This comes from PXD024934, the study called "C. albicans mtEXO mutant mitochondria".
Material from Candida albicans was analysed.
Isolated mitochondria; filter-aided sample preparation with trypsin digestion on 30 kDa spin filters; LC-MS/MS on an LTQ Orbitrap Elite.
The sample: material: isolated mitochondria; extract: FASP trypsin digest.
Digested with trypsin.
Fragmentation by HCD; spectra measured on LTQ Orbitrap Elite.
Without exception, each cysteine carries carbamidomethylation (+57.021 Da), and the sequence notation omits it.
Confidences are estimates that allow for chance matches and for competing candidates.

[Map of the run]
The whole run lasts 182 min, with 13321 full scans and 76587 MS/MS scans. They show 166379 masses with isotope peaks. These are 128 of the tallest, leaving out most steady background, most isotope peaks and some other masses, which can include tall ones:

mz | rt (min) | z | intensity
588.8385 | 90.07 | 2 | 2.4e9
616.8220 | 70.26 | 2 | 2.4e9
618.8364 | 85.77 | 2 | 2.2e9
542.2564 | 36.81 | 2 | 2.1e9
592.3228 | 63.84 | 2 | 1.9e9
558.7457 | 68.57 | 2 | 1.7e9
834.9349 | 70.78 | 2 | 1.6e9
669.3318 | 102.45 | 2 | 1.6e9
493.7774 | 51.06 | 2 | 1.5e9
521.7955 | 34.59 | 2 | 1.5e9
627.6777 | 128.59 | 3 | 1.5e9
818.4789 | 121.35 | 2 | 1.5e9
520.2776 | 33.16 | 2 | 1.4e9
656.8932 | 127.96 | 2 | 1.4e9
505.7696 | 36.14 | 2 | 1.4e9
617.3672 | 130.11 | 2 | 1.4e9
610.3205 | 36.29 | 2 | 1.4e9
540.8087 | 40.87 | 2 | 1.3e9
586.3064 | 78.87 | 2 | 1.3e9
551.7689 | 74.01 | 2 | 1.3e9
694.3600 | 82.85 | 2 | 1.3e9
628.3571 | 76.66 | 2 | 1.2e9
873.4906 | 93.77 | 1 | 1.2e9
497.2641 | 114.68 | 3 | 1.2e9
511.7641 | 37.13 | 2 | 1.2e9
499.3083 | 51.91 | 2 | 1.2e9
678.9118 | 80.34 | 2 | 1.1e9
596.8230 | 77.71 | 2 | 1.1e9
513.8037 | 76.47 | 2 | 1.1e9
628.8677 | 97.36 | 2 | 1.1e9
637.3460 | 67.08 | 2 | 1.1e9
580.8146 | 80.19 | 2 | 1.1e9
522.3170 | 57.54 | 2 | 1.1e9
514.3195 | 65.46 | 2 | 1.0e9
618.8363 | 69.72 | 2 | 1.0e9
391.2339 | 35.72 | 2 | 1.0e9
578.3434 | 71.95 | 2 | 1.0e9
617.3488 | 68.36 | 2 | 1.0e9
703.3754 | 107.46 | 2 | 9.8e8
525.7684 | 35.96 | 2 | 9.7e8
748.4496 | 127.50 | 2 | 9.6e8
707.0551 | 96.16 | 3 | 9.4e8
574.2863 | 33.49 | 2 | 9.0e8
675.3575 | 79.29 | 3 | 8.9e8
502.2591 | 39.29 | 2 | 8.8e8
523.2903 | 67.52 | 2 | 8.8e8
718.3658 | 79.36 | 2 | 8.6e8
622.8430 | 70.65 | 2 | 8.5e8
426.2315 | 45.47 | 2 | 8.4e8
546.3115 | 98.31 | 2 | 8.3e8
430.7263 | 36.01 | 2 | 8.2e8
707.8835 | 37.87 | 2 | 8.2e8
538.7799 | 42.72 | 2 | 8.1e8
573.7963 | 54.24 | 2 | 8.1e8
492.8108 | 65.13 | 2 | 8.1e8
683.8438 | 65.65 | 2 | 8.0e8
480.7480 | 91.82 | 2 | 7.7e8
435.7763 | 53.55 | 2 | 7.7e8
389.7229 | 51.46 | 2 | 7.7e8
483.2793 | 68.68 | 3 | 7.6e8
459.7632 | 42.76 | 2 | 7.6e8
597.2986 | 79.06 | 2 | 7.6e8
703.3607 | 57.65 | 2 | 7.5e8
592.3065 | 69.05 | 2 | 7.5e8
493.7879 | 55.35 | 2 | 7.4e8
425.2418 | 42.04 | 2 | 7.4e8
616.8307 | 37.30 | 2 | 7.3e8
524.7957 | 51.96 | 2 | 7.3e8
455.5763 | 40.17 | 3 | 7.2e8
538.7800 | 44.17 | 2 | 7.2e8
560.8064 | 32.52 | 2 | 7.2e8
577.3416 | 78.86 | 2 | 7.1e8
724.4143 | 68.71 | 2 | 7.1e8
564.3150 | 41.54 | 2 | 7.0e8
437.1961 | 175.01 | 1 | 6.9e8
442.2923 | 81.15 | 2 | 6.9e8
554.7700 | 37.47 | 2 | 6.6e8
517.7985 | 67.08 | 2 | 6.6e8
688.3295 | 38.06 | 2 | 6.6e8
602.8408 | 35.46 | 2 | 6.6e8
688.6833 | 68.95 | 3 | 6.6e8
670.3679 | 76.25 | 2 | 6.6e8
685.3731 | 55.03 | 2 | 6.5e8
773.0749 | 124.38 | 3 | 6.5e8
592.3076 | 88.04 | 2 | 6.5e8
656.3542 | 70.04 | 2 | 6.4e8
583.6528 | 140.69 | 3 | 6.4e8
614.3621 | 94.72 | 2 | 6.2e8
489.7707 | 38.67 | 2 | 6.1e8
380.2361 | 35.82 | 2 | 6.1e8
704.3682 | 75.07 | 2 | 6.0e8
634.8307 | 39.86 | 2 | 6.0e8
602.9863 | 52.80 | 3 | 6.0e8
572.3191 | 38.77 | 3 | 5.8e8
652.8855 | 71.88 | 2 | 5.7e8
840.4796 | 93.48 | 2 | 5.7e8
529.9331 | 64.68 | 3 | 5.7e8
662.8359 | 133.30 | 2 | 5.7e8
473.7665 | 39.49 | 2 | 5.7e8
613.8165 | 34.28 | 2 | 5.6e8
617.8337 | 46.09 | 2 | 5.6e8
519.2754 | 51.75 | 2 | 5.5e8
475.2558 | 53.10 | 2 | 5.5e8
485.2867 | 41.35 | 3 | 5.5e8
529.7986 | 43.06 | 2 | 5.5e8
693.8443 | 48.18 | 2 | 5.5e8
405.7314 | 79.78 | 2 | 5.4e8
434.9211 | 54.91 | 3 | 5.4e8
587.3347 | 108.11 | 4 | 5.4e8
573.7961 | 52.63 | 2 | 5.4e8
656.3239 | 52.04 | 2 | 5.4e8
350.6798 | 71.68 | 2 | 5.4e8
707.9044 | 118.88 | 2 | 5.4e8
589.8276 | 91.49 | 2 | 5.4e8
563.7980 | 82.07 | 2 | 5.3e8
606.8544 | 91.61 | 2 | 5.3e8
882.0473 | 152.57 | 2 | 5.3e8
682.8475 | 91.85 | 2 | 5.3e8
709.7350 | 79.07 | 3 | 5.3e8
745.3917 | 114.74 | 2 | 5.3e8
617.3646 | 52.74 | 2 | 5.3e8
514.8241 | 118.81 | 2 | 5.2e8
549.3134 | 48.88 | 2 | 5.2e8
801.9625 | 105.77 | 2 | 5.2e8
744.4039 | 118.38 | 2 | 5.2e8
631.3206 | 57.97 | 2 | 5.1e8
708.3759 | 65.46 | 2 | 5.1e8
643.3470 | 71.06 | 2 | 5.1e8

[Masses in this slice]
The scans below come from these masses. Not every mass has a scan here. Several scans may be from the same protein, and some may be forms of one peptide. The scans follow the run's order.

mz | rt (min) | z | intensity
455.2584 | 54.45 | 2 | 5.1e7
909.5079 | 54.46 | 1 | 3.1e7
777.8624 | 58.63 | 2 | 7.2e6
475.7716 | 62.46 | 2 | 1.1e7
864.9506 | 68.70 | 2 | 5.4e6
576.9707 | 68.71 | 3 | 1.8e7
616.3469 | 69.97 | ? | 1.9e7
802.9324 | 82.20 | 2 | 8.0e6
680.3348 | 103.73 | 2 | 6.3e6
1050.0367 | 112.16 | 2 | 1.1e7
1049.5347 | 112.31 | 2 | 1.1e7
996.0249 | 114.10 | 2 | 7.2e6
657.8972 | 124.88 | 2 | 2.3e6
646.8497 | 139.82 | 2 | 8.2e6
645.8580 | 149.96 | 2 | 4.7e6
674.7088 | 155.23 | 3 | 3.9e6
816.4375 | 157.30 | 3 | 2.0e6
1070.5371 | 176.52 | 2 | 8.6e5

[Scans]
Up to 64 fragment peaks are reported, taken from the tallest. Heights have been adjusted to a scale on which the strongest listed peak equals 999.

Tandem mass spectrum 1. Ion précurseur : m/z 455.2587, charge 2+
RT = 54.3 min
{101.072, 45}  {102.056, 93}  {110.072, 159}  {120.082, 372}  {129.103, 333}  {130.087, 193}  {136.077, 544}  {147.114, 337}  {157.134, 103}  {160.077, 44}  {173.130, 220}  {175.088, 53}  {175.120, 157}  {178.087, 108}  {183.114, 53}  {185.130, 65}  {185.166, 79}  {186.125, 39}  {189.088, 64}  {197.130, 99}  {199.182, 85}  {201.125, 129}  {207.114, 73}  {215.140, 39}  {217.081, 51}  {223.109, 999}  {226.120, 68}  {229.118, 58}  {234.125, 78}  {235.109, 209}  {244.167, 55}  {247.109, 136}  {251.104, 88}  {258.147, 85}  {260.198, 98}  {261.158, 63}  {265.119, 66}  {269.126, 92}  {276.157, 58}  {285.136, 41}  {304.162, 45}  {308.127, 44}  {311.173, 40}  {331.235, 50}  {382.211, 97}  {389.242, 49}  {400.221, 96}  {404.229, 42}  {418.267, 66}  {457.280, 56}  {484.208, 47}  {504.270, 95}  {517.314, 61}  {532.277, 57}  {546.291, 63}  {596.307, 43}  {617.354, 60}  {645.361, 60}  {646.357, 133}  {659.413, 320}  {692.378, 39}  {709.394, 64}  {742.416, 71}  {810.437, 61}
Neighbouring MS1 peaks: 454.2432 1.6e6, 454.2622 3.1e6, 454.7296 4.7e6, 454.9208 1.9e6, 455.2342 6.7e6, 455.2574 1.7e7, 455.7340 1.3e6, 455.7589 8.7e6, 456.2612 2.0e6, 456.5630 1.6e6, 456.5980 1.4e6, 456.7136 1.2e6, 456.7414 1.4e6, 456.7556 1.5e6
Putative peptide: SYGALSAIK (0.99)
Interpreted peaks: 129.103: y1-H2O, 130.087: y1-NH3, 136.077: imm. Y, 147.114: y1, 201.125: y4-NH3^2, 223.109: a2, 251.104: b2, 260.198: y2, 308.127: b3, 331.235: y3, 418.267: y4, 659.413: y7

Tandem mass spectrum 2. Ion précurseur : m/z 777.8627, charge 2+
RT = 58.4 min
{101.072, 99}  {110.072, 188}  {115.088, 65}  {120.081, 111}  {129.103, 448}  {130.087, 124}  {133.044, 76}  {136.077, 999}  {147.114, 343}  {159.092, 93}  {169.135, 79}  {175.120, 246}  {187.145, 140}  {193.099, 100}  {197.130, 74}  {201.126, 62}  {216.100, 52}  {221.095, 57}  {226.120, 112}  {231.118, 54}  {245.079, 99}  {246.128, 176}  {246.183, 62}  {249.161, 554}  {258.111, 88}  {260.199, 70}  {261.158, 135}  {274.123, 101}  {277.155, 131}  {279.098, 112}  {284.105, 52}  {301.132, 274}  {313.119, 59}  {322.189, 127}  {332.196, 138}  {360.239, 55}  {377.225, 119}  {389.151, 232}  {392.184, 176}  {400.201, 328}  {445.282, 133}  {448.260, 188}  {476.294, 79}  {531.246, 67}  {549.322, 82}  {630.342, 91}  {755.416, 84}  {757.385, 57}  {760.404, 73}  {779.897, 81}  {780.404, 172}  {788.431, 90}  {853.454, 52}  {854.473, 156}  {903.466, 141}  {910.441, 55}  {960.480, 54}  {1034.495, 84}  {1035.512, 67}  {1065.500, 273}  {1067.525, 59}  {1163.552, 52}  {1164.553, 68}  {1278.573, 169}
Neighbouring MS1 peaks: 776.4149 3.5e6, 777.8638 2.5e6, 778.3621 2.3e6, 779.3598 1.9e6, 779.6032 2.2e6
Putative peptide: IYDEMDNTQLANK (0.99)
Interpreted peaks: 101.072: imm. Q, 129.103: y1-H2O, 130.087: y1-NH3, 136.077: imm. Y, 147.114: y1, 249.161: a2, 261.158: y2, 277.155: b2, 332.196: y3, 392.184: b3, 445.282: y4, 788.431: y7, 903.466: y8, 1034.495: y9, 1163.552: y10, 1164.553: y10 iso1, 1278.573: y11

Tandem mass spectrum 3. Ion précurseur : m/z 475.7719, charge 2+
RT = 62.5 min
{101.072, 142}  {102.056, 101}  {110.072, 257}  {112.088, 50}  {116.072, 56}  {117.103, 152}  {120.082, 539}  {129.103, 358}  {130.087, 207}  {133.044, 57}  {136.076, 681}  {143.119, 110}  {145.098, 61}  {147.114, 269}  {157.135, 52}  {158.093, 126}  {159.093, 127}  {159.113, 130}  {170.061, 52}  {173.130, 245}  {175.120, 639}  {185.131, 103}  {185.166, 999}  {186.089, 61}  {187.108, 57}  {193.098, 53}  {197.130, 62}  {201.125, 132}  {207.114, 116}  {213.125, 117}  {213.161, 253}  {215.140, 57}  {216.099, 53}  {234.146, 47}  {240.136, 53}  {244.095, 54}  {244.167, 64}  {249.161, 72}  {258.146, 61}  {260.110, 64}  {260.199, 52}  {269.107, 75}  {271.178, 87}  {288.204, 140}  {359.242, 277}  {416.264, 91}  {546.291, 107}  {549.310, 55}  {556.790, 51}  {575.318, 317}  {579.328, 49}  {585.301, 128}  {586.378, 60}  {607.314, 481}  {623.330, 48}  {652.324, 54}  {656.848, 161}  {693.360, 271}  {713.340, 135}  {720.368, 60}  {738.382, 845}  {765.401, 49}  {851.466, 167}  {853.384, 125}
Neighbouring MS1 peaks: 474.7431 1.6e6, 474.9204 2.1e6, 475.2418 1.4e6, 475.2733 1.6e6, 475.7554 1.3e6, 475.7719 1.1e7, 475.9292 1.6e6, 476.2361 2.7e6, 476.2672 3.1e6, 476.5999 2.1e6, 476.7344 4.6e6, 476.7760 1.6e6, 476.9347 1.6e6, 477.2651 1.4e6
Putative peptide: VLYTDALR (0.99)
Interpreted peaks: 112.088: imm. R-NH3, 136.076: imm. Y, 157.135: internal AL-CO, 158.093: y1-NH3, 175.120: y1, 185.131: internal AL, 185.166: a2, 213.161: b2, 271.178: y2-NH3, 288.204: y2, 359.242: y3, 575.318: y5, 720.368: y6-H2O, 738.382: y6, 851.466: y7

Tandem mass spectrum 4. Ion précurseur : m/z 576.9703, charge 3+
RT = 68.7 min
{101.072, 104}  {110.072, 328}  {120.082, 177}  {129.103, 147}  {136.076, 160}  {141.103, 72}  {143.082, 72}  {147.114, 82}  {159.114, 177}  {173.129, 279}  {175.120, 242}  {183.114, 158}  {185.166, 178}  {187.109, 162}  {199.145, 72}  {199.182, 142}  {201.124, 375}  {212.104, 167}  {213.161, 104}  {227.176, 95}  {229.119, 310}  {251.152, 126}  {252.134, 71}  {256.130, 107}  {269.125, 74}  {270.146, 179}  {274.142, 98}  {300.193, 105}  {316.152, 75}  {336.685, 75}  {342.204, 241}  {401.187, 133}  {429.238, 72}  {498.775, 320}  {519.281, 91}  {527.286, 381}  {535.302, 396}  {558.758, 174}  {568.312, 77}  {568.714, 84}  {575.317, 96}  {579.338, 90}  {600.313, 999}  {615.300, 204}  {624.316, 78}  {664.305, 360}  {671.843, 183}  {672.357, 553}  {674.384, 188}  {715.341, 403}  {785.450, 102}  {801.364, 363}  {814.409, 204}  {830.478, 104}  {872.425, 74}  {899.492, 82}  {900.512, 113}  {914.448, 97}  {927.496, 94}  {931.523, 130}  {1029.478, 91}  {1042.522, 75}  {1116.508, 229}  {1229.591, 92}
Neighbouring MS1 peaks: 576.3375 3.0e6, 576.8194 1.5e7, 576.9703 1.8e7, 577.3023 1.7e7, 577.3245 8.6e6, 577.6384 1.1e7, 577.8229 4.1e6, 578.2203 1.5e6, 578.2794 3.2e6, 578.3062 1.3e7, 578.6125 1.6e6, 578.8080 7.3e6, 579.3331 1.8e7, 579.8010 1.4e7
Putative peptide: LSSVLLSDIHSSNNSR (0.99)
Interpreted peaks: 110.072: imm. H, 173.129: a2, 175.120: y1, 183.114: b2-H2O, 201.124: b2, 256.130: internal SSV-H2O, 270.146: b3-H2O, 274.142: internal SSV, 300.193: internal SVL, 316.152: internal LSD, 401.187: y7^2, 429.238: internal LLSD, 558.758: y10^2, 615.300: y11^2, 664.305: y6, 671.843: y12^2, 801.364: y7, 914.448: y8, 1029.478: y9, 1116.508: y10, 1229.591: y11

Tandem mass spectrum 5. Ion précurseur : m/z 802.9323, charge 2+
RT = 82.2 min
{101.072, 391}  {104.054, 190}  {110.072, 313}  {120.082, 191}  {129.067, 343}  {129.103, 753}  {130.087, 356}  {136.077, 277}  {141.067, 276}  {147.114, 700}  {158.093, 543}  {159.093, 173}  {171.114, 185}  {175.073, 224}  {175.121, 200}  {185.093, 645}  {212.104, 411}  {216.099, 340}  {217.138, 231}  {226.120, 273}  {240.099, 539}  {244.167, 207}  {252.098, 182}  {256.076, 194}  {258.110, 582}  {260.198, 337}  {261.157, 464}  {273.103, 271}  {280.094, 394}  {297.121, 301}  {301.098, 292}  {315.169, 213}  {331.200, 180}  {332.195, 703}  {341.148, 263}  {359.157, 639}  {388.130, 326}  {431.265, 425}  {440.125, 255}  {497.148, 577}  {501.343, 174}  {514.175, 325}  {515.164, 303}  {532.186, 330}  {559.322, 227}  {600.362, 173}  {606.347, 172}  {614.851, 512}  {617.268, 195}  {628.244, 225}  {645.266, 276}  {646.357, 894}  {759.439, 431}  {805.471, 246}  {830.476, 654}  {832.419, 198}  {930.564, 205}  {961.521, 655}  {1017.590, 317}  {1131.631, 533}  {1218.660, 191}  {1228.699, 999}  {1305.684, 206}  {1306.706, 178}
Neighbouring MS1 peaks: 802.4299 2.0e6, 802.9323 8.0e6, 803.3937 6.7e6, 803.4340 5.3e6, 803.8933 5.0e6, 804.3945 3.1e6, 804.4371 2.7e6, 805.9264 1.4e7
Putative peptide: SSTTPNSSTIQQILK (0.99)
Interpreted peaks: 101.072: imm. Q, 129.103: y1-H2O, 130.087: y1-NH3, 147.114: y1, 175.073: b2, 258.110: b3-H2O, 260.198: y2, 359.157: b4-H2O, 501.343: y4, 614.851: y11^2, 930.564: y8, 1017.590: y9, 1131.631: y10, 1228.699: y11

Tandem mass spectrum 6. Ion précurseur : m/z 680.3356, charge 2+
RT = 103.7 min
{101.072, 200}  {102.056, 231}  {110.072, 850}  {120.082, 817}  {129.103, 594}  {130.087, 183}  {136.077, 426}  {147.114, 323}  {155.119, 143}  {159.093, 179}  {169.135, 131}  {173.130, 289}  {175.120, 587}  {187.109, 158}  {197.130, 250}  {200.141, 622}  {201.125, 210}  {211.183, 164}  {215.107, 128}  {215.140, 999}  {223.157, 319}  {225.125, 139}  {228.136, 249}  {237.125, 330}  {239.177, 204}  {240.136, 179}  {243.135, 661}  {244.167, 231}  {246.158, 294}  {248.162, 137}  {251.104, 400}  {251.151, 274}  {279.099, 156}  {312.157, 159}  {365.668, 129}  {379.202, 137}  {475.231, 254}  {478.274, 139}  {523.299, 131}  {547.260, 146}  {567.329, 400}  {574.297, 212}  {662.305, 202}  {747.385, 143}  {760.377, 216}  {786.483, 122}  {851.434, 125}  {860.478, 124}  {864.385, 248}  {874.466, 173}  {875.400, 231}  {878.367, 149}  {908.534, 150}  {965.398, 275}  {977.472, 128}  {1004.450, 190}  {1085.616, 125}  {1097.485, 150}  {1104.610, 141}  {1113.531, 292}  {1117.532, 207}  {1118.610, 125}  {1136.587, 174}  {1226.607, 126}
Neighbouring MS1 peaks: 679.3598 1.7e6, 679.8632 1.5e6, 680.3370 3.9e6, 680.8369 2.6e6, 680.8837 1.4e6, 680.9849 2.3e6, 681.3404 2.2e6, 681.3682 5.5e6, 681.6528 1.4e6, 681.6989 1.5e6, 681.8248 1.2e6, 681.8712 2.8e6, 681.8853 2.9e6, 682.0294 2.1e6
Putative peptide: LELEDWVANDR (0.99)
Interpreted peaks: 102.056: imm. E, 159.093: imm. W, 175.120: y1, 215.140: a2, 225.125: b2-H2O, 243.135: b2, 475.231: y4, 574.297: y5, 760.377: y6, 875.400: y7, 1004.450: y8, 1117.532: y9

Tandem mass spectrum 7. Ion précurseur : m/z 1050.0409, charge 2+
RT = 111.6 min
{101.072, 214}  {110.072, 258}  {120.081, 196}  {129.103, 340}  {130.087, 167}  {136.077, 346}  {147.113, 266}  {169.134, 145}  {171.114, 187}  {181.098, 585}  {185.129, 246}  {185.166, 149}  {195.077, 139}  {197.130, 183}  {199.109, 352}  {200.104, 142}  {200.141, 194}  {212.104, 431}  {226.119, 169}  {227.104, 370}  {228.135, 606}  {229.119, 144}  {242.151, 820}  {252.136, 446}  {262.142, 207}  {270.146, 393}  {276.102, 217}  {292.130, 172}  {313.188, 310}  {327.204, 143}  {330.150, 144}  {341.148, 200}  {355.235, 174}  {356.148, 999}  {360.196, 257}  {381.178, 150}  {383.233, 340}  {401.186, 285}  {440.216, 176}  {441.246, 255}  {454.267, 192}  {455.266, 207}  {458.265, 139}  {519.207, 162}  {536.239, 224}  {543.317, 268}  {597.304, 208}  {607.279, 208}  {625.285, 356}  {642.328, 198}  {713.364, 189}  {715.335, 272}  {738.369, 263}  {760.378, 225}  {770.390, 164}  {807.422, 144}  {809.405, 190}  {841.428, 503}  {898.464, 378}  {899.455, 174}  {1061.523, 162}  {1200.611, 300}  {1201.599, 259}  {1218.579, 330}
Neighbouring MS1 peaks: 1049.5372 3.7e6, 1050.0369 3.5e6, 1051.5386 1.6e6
Putative peptide: LQAQPTMAPVYPEEPTALAA selected as M+1 (0.90)
Interpreted peaks: 101.072: imm. Q, 136.077: imm. Y, 242.151: b2, 252.136: internal PTA-H2O, 270.146: internal PTA, 313.188: b3, 327.204: y4-H2O, 330.150: internal PTM, 356.148: internal PEE, 360.196: internal PVY, 383.233: internal PTAL, 401.186: internal PTMA, 441.246: b4, 454.267: internal PTALA, 519.207: internal YPEE, 543.317: y6, 625.285: internal PEEPTA, 715.335: internal PVYPEE, 770.390: b7, 841.428: b8, 898.464: y9, 1061.523: y10, 1200.611: b11

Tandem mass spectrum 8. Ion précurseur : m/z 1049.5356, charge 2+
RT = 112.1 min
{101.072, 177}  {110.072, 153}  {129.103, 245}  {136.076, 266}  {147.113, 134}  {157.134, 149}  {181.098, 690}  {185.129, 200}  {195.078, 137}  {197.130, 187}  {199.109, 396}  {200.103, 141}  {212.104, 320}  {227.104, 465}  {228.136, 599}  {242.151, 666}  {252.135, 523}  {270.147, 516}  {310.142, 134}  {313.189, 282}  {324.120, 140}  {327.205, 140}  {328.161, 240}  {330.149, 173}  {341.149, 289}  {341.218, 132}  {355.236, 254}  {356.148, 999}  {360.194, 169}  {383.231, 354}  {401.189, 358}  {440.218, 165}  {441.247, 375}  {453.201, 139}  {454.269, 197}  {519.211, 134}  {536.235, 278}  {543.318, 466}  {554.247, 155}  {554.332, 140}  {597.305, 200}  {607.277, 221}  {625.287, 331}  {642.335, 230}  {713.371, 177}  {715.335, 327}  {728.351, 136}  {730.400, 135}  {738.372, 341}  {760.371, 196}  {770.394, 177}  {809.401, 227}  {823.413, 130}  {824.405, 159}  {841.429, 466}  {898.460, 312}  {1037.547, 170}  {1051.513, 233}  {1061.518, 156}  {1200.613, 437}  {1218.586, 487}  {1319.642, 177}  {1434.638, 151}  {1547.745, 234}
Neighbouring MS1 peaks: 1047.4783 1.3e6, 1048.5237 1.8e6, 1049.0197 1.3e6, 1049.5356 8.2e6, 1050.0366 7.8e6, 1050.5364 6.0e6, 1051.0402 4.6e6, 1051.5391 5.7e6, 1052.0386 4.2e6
Putative peptide: LQAQPTMAPVYPEEPTALAA (0.90)
Interpreted peaks: 101.072: imm. Q, 136.076: imm. Y, 242.151: b2, 252.135: internal PTA-H2O, 270.147: internal PTA, 313.189: b3, 327.205: y4-H2O, 328.161: internal QAQ, 330.149: internal PTM, 356.148: internal PEE, 360.194: internal PVY, 383.231: internal PTAL, 401.189: internal PTMA, 441.247: b4, 453.201: internal PEEP, 454.269: internal PTALA, 519.211: internal YPEE, 543.318: y6, 554.247: internal PEEPT, 625.287: internal PEEPTA, 715.335: internal PVYPEE, 770.394: b7, 823.413: b8-H2O, 824.405: b8-NH3, 841.429: b8, 898.460: y9, 1037.547: b10, 1061.518: y10, 1200.613: b11

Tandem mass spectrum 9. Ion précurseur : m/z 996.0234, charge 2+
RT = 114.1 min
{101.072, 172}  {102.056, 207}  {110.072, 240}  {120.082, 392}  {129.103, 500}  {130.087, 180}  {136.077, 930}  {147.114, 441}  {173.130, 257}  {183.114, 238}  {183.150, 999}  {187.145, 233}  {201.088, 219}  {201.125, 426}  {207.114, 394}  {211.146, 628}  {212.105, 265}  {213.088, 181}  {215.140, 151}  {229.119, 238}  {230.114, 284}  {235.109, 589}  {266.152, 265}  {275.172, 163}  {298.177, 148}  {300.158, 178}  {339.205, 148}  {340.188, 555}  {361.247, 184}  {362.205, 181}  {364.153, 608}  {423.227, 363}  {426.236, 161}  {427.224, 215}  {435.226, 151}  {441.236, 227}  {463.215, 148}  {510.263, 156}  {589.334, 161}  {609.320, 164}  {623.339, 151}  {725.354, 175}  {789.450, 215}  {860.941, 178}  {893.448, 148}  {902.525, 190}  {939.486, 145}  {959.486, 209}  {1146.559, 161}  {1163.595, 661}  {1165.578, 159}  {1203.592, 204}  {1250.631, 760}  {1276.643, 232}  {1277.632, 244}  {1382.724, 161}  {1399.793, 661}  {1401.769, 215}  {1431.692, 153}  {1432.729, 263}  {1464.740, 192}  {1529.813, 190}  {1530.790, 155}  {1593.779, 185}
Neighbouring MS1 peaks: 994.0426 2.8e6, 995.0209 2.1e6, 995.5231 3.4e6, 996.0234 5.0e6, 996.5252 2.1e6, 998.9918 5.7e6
Putative peptide: YAEVEPDTALLSINSIQK (0.99)
Interpreted peaks: 101.072: imm. Q, 102.056: imm. E, 129.103: y1-H2O, 130.087: y1-NH3, 136.077: imm. Y, 147.114: y1, 207.114: a2, 235.109: b2, 275.172: y2, 300.158: internal AEV, 364.153: b3, 435.226: a4, 463.215: b4, 589.334: y5, 789.450: y7, 902.525: y8, 1399.793: y13

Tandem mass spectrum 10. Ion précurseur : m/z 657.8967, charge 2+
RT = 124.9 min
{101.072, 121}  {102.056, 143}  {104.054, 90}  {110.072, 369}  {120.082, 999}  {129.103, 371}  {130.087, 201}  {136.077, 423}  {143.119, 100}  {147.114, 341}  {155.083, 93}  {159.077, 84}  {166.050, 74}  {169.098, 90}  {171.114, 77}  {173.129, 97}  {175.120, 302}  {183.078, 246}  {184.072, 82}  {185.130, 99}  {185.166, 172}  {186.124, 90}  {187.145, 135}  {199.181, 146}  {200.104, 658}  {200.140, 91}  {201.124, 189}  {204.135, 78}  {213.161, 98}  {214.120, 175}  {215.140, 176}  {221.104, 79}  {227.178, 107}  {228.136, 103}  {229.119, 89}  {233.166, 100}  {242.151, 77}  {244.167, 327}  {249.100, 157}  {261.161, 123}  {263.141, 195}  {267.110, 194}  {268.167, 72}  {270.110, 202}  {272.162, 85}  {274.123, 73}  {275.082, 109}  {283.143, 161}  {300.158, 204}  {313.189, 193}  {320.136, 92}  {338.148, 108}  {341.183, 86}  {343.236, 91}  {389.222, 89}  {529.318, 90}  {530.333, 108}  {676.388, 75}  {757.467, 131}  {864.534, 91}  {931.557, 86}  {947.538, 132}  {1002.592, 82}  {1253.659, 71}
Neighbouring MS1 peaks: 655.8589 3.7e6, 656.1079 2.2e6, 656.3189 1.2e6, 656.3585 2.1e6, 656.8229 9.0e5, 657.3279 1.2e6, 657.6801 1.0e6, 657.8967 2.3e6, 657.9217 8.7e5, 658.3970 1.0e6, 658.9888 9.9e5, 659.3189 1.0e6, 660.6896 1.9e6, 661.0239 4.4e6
Putative peptide: AQLASLFLQVPK (0.99)
Interpreted peaks: 101.072: imm. Q, 120.082: imm. F, 129.103: y1-H2O, 130.087: y1-NH3, 147.114: y1, 183.078: b2-NH3, 200.104: b2, 244.167: y2, 272.162: internal LAS, 313.189: b3, 343.236: y3, 389.222: internal FLQ, 931.557: y8

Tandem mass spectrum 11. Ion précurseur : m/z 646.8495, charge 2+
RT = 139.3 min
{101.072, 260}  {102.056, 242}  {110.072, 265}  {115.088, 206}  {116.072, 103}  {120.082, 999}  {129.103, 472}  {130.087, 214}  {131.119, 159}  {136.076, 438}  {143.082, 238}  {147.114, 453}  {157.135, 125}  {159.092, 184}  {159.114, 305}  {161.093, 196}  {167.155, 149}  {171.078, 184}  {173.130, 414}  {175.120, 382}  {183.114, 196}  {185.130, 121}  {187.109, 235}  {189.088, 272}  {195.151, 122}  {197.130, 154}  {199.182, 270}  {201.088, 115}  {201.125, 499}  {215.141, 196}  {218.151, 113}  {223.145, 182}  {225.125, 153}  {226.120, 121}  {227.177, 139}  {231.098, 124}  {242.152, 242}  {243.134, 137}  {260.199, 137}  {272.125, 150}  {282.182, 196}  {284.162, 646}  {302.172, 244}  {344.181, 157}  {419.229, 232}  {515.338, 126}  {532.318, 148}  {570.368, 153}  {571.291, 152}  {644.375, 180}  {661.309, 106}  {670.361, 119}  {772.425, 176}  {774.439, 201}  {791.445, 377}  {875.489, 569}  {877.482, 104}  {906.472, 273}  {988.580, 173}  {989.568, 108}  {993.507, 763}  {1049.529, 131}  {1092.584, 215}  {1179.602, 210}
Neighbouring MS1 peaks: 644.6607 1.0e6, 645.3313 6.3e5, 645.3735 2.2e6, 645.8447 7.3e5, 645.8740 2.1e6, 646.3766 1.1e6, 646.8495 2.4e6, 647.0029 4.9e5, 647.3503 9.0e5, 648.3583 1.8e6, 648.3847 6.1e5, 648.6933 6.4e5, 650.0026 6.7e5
Putative peptide: LSVSDFENLIR (0.99)
Interpreted peaks: 102.056: imm. E, 120.082: imm. F, 173.130: a2, 175.120: y1, 183.114: b2-H2O, 201.125: b2, 282.182: b3-H2O, 515.338: y4, 644.375: y5, 791.445: y6, 906.472: y7, 993.507: y8, 1092.584: y9, 1179.602: y10
Probable second peptide in the scan: TSLITEILNSAK [z=2] - 147.114: y1, 189.088: b2, 218.151: y2, 302.172: b3, 419.229: y4, 774.439: y7, 875.489: y8, 988.580: y9

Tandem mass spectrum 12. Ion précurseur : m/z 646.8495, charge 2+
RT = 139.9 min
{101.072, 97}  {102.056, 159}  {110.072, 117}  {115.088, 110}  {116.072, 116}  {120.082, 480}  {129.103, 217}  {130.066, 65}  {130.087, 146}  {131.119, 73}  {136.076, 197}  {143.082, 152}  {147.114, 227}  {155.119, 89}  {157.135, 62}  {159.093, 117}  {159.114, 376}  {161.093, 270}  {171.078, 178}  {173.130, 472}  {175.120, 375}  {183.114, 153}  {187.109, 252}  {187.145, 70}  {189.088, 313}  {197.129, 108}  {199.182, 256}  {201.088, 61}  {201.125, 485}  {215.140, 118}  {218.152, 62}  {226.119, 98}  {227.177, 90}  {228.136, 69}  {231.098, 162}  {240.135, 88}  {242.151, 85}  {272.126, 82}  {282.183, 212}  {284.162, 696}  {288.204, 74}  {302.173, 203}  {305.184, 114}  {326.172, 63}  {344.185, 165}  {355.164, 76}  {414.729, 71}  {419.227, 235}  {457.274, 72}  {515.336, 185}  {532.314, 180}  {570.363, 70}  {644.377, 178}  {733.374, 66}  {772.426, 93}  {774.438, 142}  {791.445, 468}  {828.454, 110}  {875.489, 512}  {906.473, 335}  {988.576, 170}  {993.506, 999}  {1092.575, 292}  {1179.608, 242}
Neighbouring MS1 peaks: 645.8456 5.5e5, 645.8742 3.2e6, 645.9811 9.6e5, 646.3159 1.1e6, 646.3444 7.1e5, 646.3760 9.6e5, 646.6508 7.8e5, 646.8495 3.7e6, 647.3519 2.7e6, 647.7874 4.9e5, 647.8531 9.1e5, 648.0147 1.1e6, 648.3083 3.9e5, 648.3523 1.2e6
The same precursor as scan 11. Recurring here: that scan's y1, y4, y5, y6, y7, y8, y9 and y10.
Putative peptide: LSVSDFENLIR (0.99)
Interpreted peaks: 102.056: imm. E, 120.082: imm. F, 173.130: a2, 175.120: y1, 183.114: b2-H2O, 201.125: b2, 282.183: b3-H2O, 288.204: y2, 515.336: y4, 644.377: y5, 791.445: y6, 906.473: y7, 993.506: y8, 1092.575: y9, 1179.608: y10
Probable second peptide in the scan: TSLITEILNSAK [z=2] - 147.114: y1, 189.088: b2, 218.152: y2, 302.173: b3, 305.184: y3, 419.227: y4, 532.314: y5, 774.438: y7, 875.489: y8, 988.576: y9

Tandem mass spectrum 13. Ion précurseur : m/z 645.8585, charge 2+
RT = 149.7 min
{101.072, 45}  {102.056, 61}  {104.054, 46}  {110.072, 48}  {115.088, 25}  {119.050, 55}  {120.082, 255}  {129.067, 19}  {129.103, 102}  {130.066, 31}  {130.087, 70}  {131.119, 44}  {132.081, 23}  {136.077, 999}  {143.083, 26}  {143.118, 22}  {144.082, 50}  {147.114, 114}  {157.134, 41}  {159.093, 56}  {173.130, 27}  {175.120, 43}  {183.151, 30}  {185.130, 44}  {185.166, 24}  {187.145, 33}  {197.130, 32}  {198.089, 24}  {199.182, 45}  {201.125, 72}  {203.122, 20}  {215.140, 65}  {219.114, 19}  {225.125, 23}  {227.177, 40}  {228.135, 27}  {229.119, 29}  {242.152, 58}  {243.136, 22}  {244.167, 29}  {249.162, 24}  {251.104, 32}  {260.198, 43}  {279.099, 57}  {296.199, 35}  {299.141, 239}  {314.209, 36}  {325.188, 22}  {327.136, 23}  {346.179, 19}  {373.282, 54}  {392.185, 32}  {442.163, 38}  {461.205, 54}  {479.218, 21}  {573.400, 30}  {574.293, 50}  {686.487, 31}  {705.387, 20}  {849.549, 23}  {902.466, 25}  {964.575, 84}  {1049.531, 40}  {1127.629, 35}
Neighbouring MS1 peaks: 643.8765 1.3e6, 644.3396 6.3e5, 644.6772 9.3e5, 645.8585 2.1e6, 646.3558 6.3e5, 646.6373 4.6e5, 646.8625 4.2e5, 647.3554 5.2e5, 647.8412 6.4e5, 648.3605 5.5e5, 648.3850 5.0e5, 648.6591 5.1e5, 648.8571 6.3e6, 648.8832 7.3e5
Putative peptide: YYDYLSILLK (0.99)
Interpreted peaks: 129.103: y1-H2O, 130.087: y1-NH3, 136.077: imm. Y, 147.114: y1, 173.130: internal LS-CO, 199.182: internal IL-CO, 201.125: internal LS, 227.177: internal IL, 251.104: internal YD-CO, 260.198: y2, 279.099: internal YD, 296.199: internal LSI-H2O, 299.141: a2, 314.209: internal LSI, 327.136: b2, 373.282: y3, 392.185: internal DYL, 442.163: b3, 479.218: internal DYLS, 573.400: y5, 686.487: y6, 849.549: y7, 964.575: y8

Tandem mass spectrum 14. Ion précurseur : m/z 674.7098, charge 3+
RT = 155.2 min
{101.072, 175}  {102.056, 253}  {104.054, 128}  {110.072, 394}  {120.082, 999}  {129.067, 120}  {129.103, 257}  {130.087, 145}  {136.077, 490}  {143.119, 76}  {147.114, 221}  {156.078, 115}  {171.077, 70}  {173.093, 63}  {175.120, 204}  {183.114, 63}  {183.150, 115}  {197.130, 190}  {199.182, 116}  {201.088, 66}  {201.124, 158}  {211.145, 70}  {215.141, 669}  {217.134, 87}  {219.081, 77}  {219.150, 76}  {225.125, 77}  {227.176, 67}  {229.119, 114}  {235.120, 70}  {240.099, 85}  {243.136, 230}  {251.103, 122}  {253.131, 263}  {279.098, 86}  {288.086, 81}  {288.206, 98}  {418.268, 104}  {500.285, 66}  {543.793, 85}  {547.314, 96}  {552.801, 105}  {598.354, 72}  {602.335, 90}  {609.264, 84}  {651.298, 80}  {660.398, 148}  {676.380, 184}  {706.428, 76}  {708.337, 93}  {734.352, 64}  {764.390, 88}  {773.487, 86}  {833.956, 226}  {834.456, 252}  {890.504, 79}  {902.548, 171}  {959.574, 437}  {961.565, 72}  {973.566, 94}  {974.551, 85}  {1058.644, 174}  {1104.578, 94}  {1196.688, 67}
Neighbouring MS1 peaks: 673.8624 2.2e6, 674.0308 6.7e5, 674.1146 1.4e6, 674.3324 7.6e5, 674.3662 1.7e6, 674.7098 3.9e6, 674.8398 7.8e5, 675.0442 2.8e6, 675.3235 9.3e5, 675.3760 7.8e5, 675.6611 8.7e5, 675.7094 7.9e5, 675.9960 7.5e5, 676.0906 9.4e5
Putative peptide: no reliable match

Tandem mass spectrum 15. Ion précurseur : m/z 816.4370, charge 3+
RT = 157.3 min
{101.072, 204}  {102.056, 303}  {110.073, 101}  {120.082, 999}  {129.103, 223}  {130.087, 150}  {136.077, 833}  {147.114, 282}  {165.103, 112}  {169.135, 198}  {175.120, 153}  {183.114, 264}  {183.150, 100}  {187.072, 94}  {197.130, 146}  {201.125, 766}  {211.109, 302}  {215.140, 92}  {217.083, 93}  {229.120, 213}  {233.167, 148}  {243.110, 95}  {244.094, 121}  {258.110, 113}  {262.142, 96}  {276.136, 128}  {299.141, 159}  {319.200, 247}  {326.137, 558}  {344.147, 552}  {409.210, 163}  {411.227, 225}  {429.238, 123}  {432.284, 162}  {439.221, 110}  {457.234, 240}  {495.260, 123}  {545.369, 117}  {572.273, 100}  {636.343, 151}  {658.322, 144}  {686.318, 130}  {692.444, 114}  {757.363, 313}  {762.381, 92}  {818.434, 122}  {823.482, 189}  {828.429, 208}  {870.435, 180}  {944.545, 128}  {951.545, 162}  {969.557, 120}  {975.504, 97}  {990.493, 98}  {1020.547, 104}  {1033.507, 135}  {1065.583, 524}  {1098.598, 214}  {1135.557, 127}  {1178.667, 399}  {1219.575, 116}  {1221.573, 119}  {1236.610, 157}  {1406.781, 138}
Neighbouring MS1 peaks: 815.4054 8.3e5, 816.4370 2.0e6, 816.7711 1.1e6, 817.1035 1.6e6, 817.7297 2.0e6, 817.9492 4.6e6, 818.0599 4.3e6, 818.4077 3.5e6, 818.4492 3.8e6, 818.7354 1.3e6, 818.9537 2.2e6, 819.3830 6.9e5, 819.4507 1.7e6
Putative peptide: FLLRPINDEITDDDLELFLR (0.90)
Interpreted peaks: 102.056: imm. E, 120.082: imm. F, 175.120: y1, 233.167: a2, 951.545: b8-H2O, 969.557: b8, 1020.547: y8, 1098.598: b9, 1135.557: y9, 1219.575: y10-NH3, 1236.610: y10

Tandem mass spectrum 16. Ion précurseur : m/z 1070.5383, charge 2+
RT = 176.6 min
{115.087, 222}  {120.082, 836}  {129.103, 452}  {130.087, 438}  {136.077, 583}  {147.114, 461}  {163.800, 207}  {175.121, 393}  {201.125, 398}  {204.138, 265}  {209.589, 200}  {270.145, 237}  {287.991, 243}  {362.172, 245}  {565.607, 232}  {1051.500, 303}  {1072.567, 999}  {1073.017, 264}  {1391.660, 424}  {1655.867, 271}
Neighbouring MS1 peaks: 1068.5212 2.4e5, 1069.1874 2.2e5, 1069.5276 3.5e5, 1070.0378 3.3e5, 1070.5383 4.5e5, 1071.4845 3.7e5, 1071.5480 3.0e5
Putative peptide: unknown

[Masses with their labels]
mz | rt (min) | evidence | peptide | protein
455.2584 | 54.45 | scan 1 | SYGALSAIK | TIM17
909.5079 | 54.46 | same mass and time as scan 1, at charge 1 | SYGALSAIK | TIM17
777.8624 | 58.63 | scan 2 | IYDEMDNTQLANK | ATPase expression protein 2, mitochondrial (Q5ADL2)
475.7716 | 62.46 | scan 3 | VLYTDALR | ATPase expression protein 2, mitochondrial (Q5ADL2)
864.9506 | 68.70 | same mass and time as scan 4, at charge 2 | LSSVLLSDIHSSNNSR | ATPase expression protein 2, mitochondrial (Q5ADL2)
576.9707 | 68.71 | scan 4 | LSSVLLSDIHSSNNSR | ATPase expression protein 2, mitochondrial (Q5ADL2)
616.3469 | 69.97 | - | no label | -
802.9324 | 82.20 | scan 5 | SSTTPNSSTIQQILK | ATPase expression protein 2, mitochondrial (Q5ADL2)
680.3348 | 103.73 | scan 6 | LELEDWVANDR | ATPase expression protein 2, mitochondrial (Q5ADL2)
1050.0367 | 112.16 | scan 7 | LQAQPTMAPVYPEEPTALAA selected as M+1 | TIM17
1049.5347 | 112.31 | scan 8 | LQAQPTMAPVYPEEPTALAA | TIM17
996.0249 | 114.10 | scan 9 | YAEVEPDTALLSINSIQK | Clathrin/coatomer adaptor adaptin-like N-terminal domain-containing protein (A0A1D8PLU9)
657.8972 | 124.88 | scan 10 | AQLASLFLQVPK | Clathrin/coatomer adaptor adaptin-like N-terminal domain-containing protein (A0A1D8PLU9)
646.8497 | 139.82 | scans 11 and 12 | LSVSDFENLIR | ATPase expression protein 2, mitochondrial (Q5ADL2)
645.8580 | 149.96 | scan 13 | YYDYLSILLK | ATPase expression protein 2, mitochondrial (Q5ADL2)
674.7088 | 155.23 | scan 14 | no label | -
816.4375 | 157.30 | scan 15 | FLLRPINDEITDDDLELFLR | Clathrin/coatomer adaptor adaptin-like N-terminal domain-containing protein (A0A1D8PLU9)
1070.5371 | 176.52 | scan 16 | no label | -

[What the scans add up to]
- Scans 1, 7 and 8: 2 peptides of Mitochondrial import inner membrane translocase subunit TIM17 (TIM17, Q59LI2). These scans cover residues 47-55 and 135-154 of its 154 residues.
- Scans 2, 3, 4, 5, 6, 11, 12 and 13: 7 peptides of ATPase expression protein 2, mitochondrial (CAALFM_C306740WA, Q5ADL2). These scans cover residues 51-65, 78-93, 224-234, 408-420, 533-542, 574-581 and 611-621 of its 654 residues.
- Scans 9, 10 and 15: 3 peptides of Clathrin/coatomer adaptor adaptin-like N-terminal domain-containing protein (CAALFM_C403560WA, A0A1D8PLU9). These scans cover residues 100-117, 255-274 and 596-607 of its 771 residues.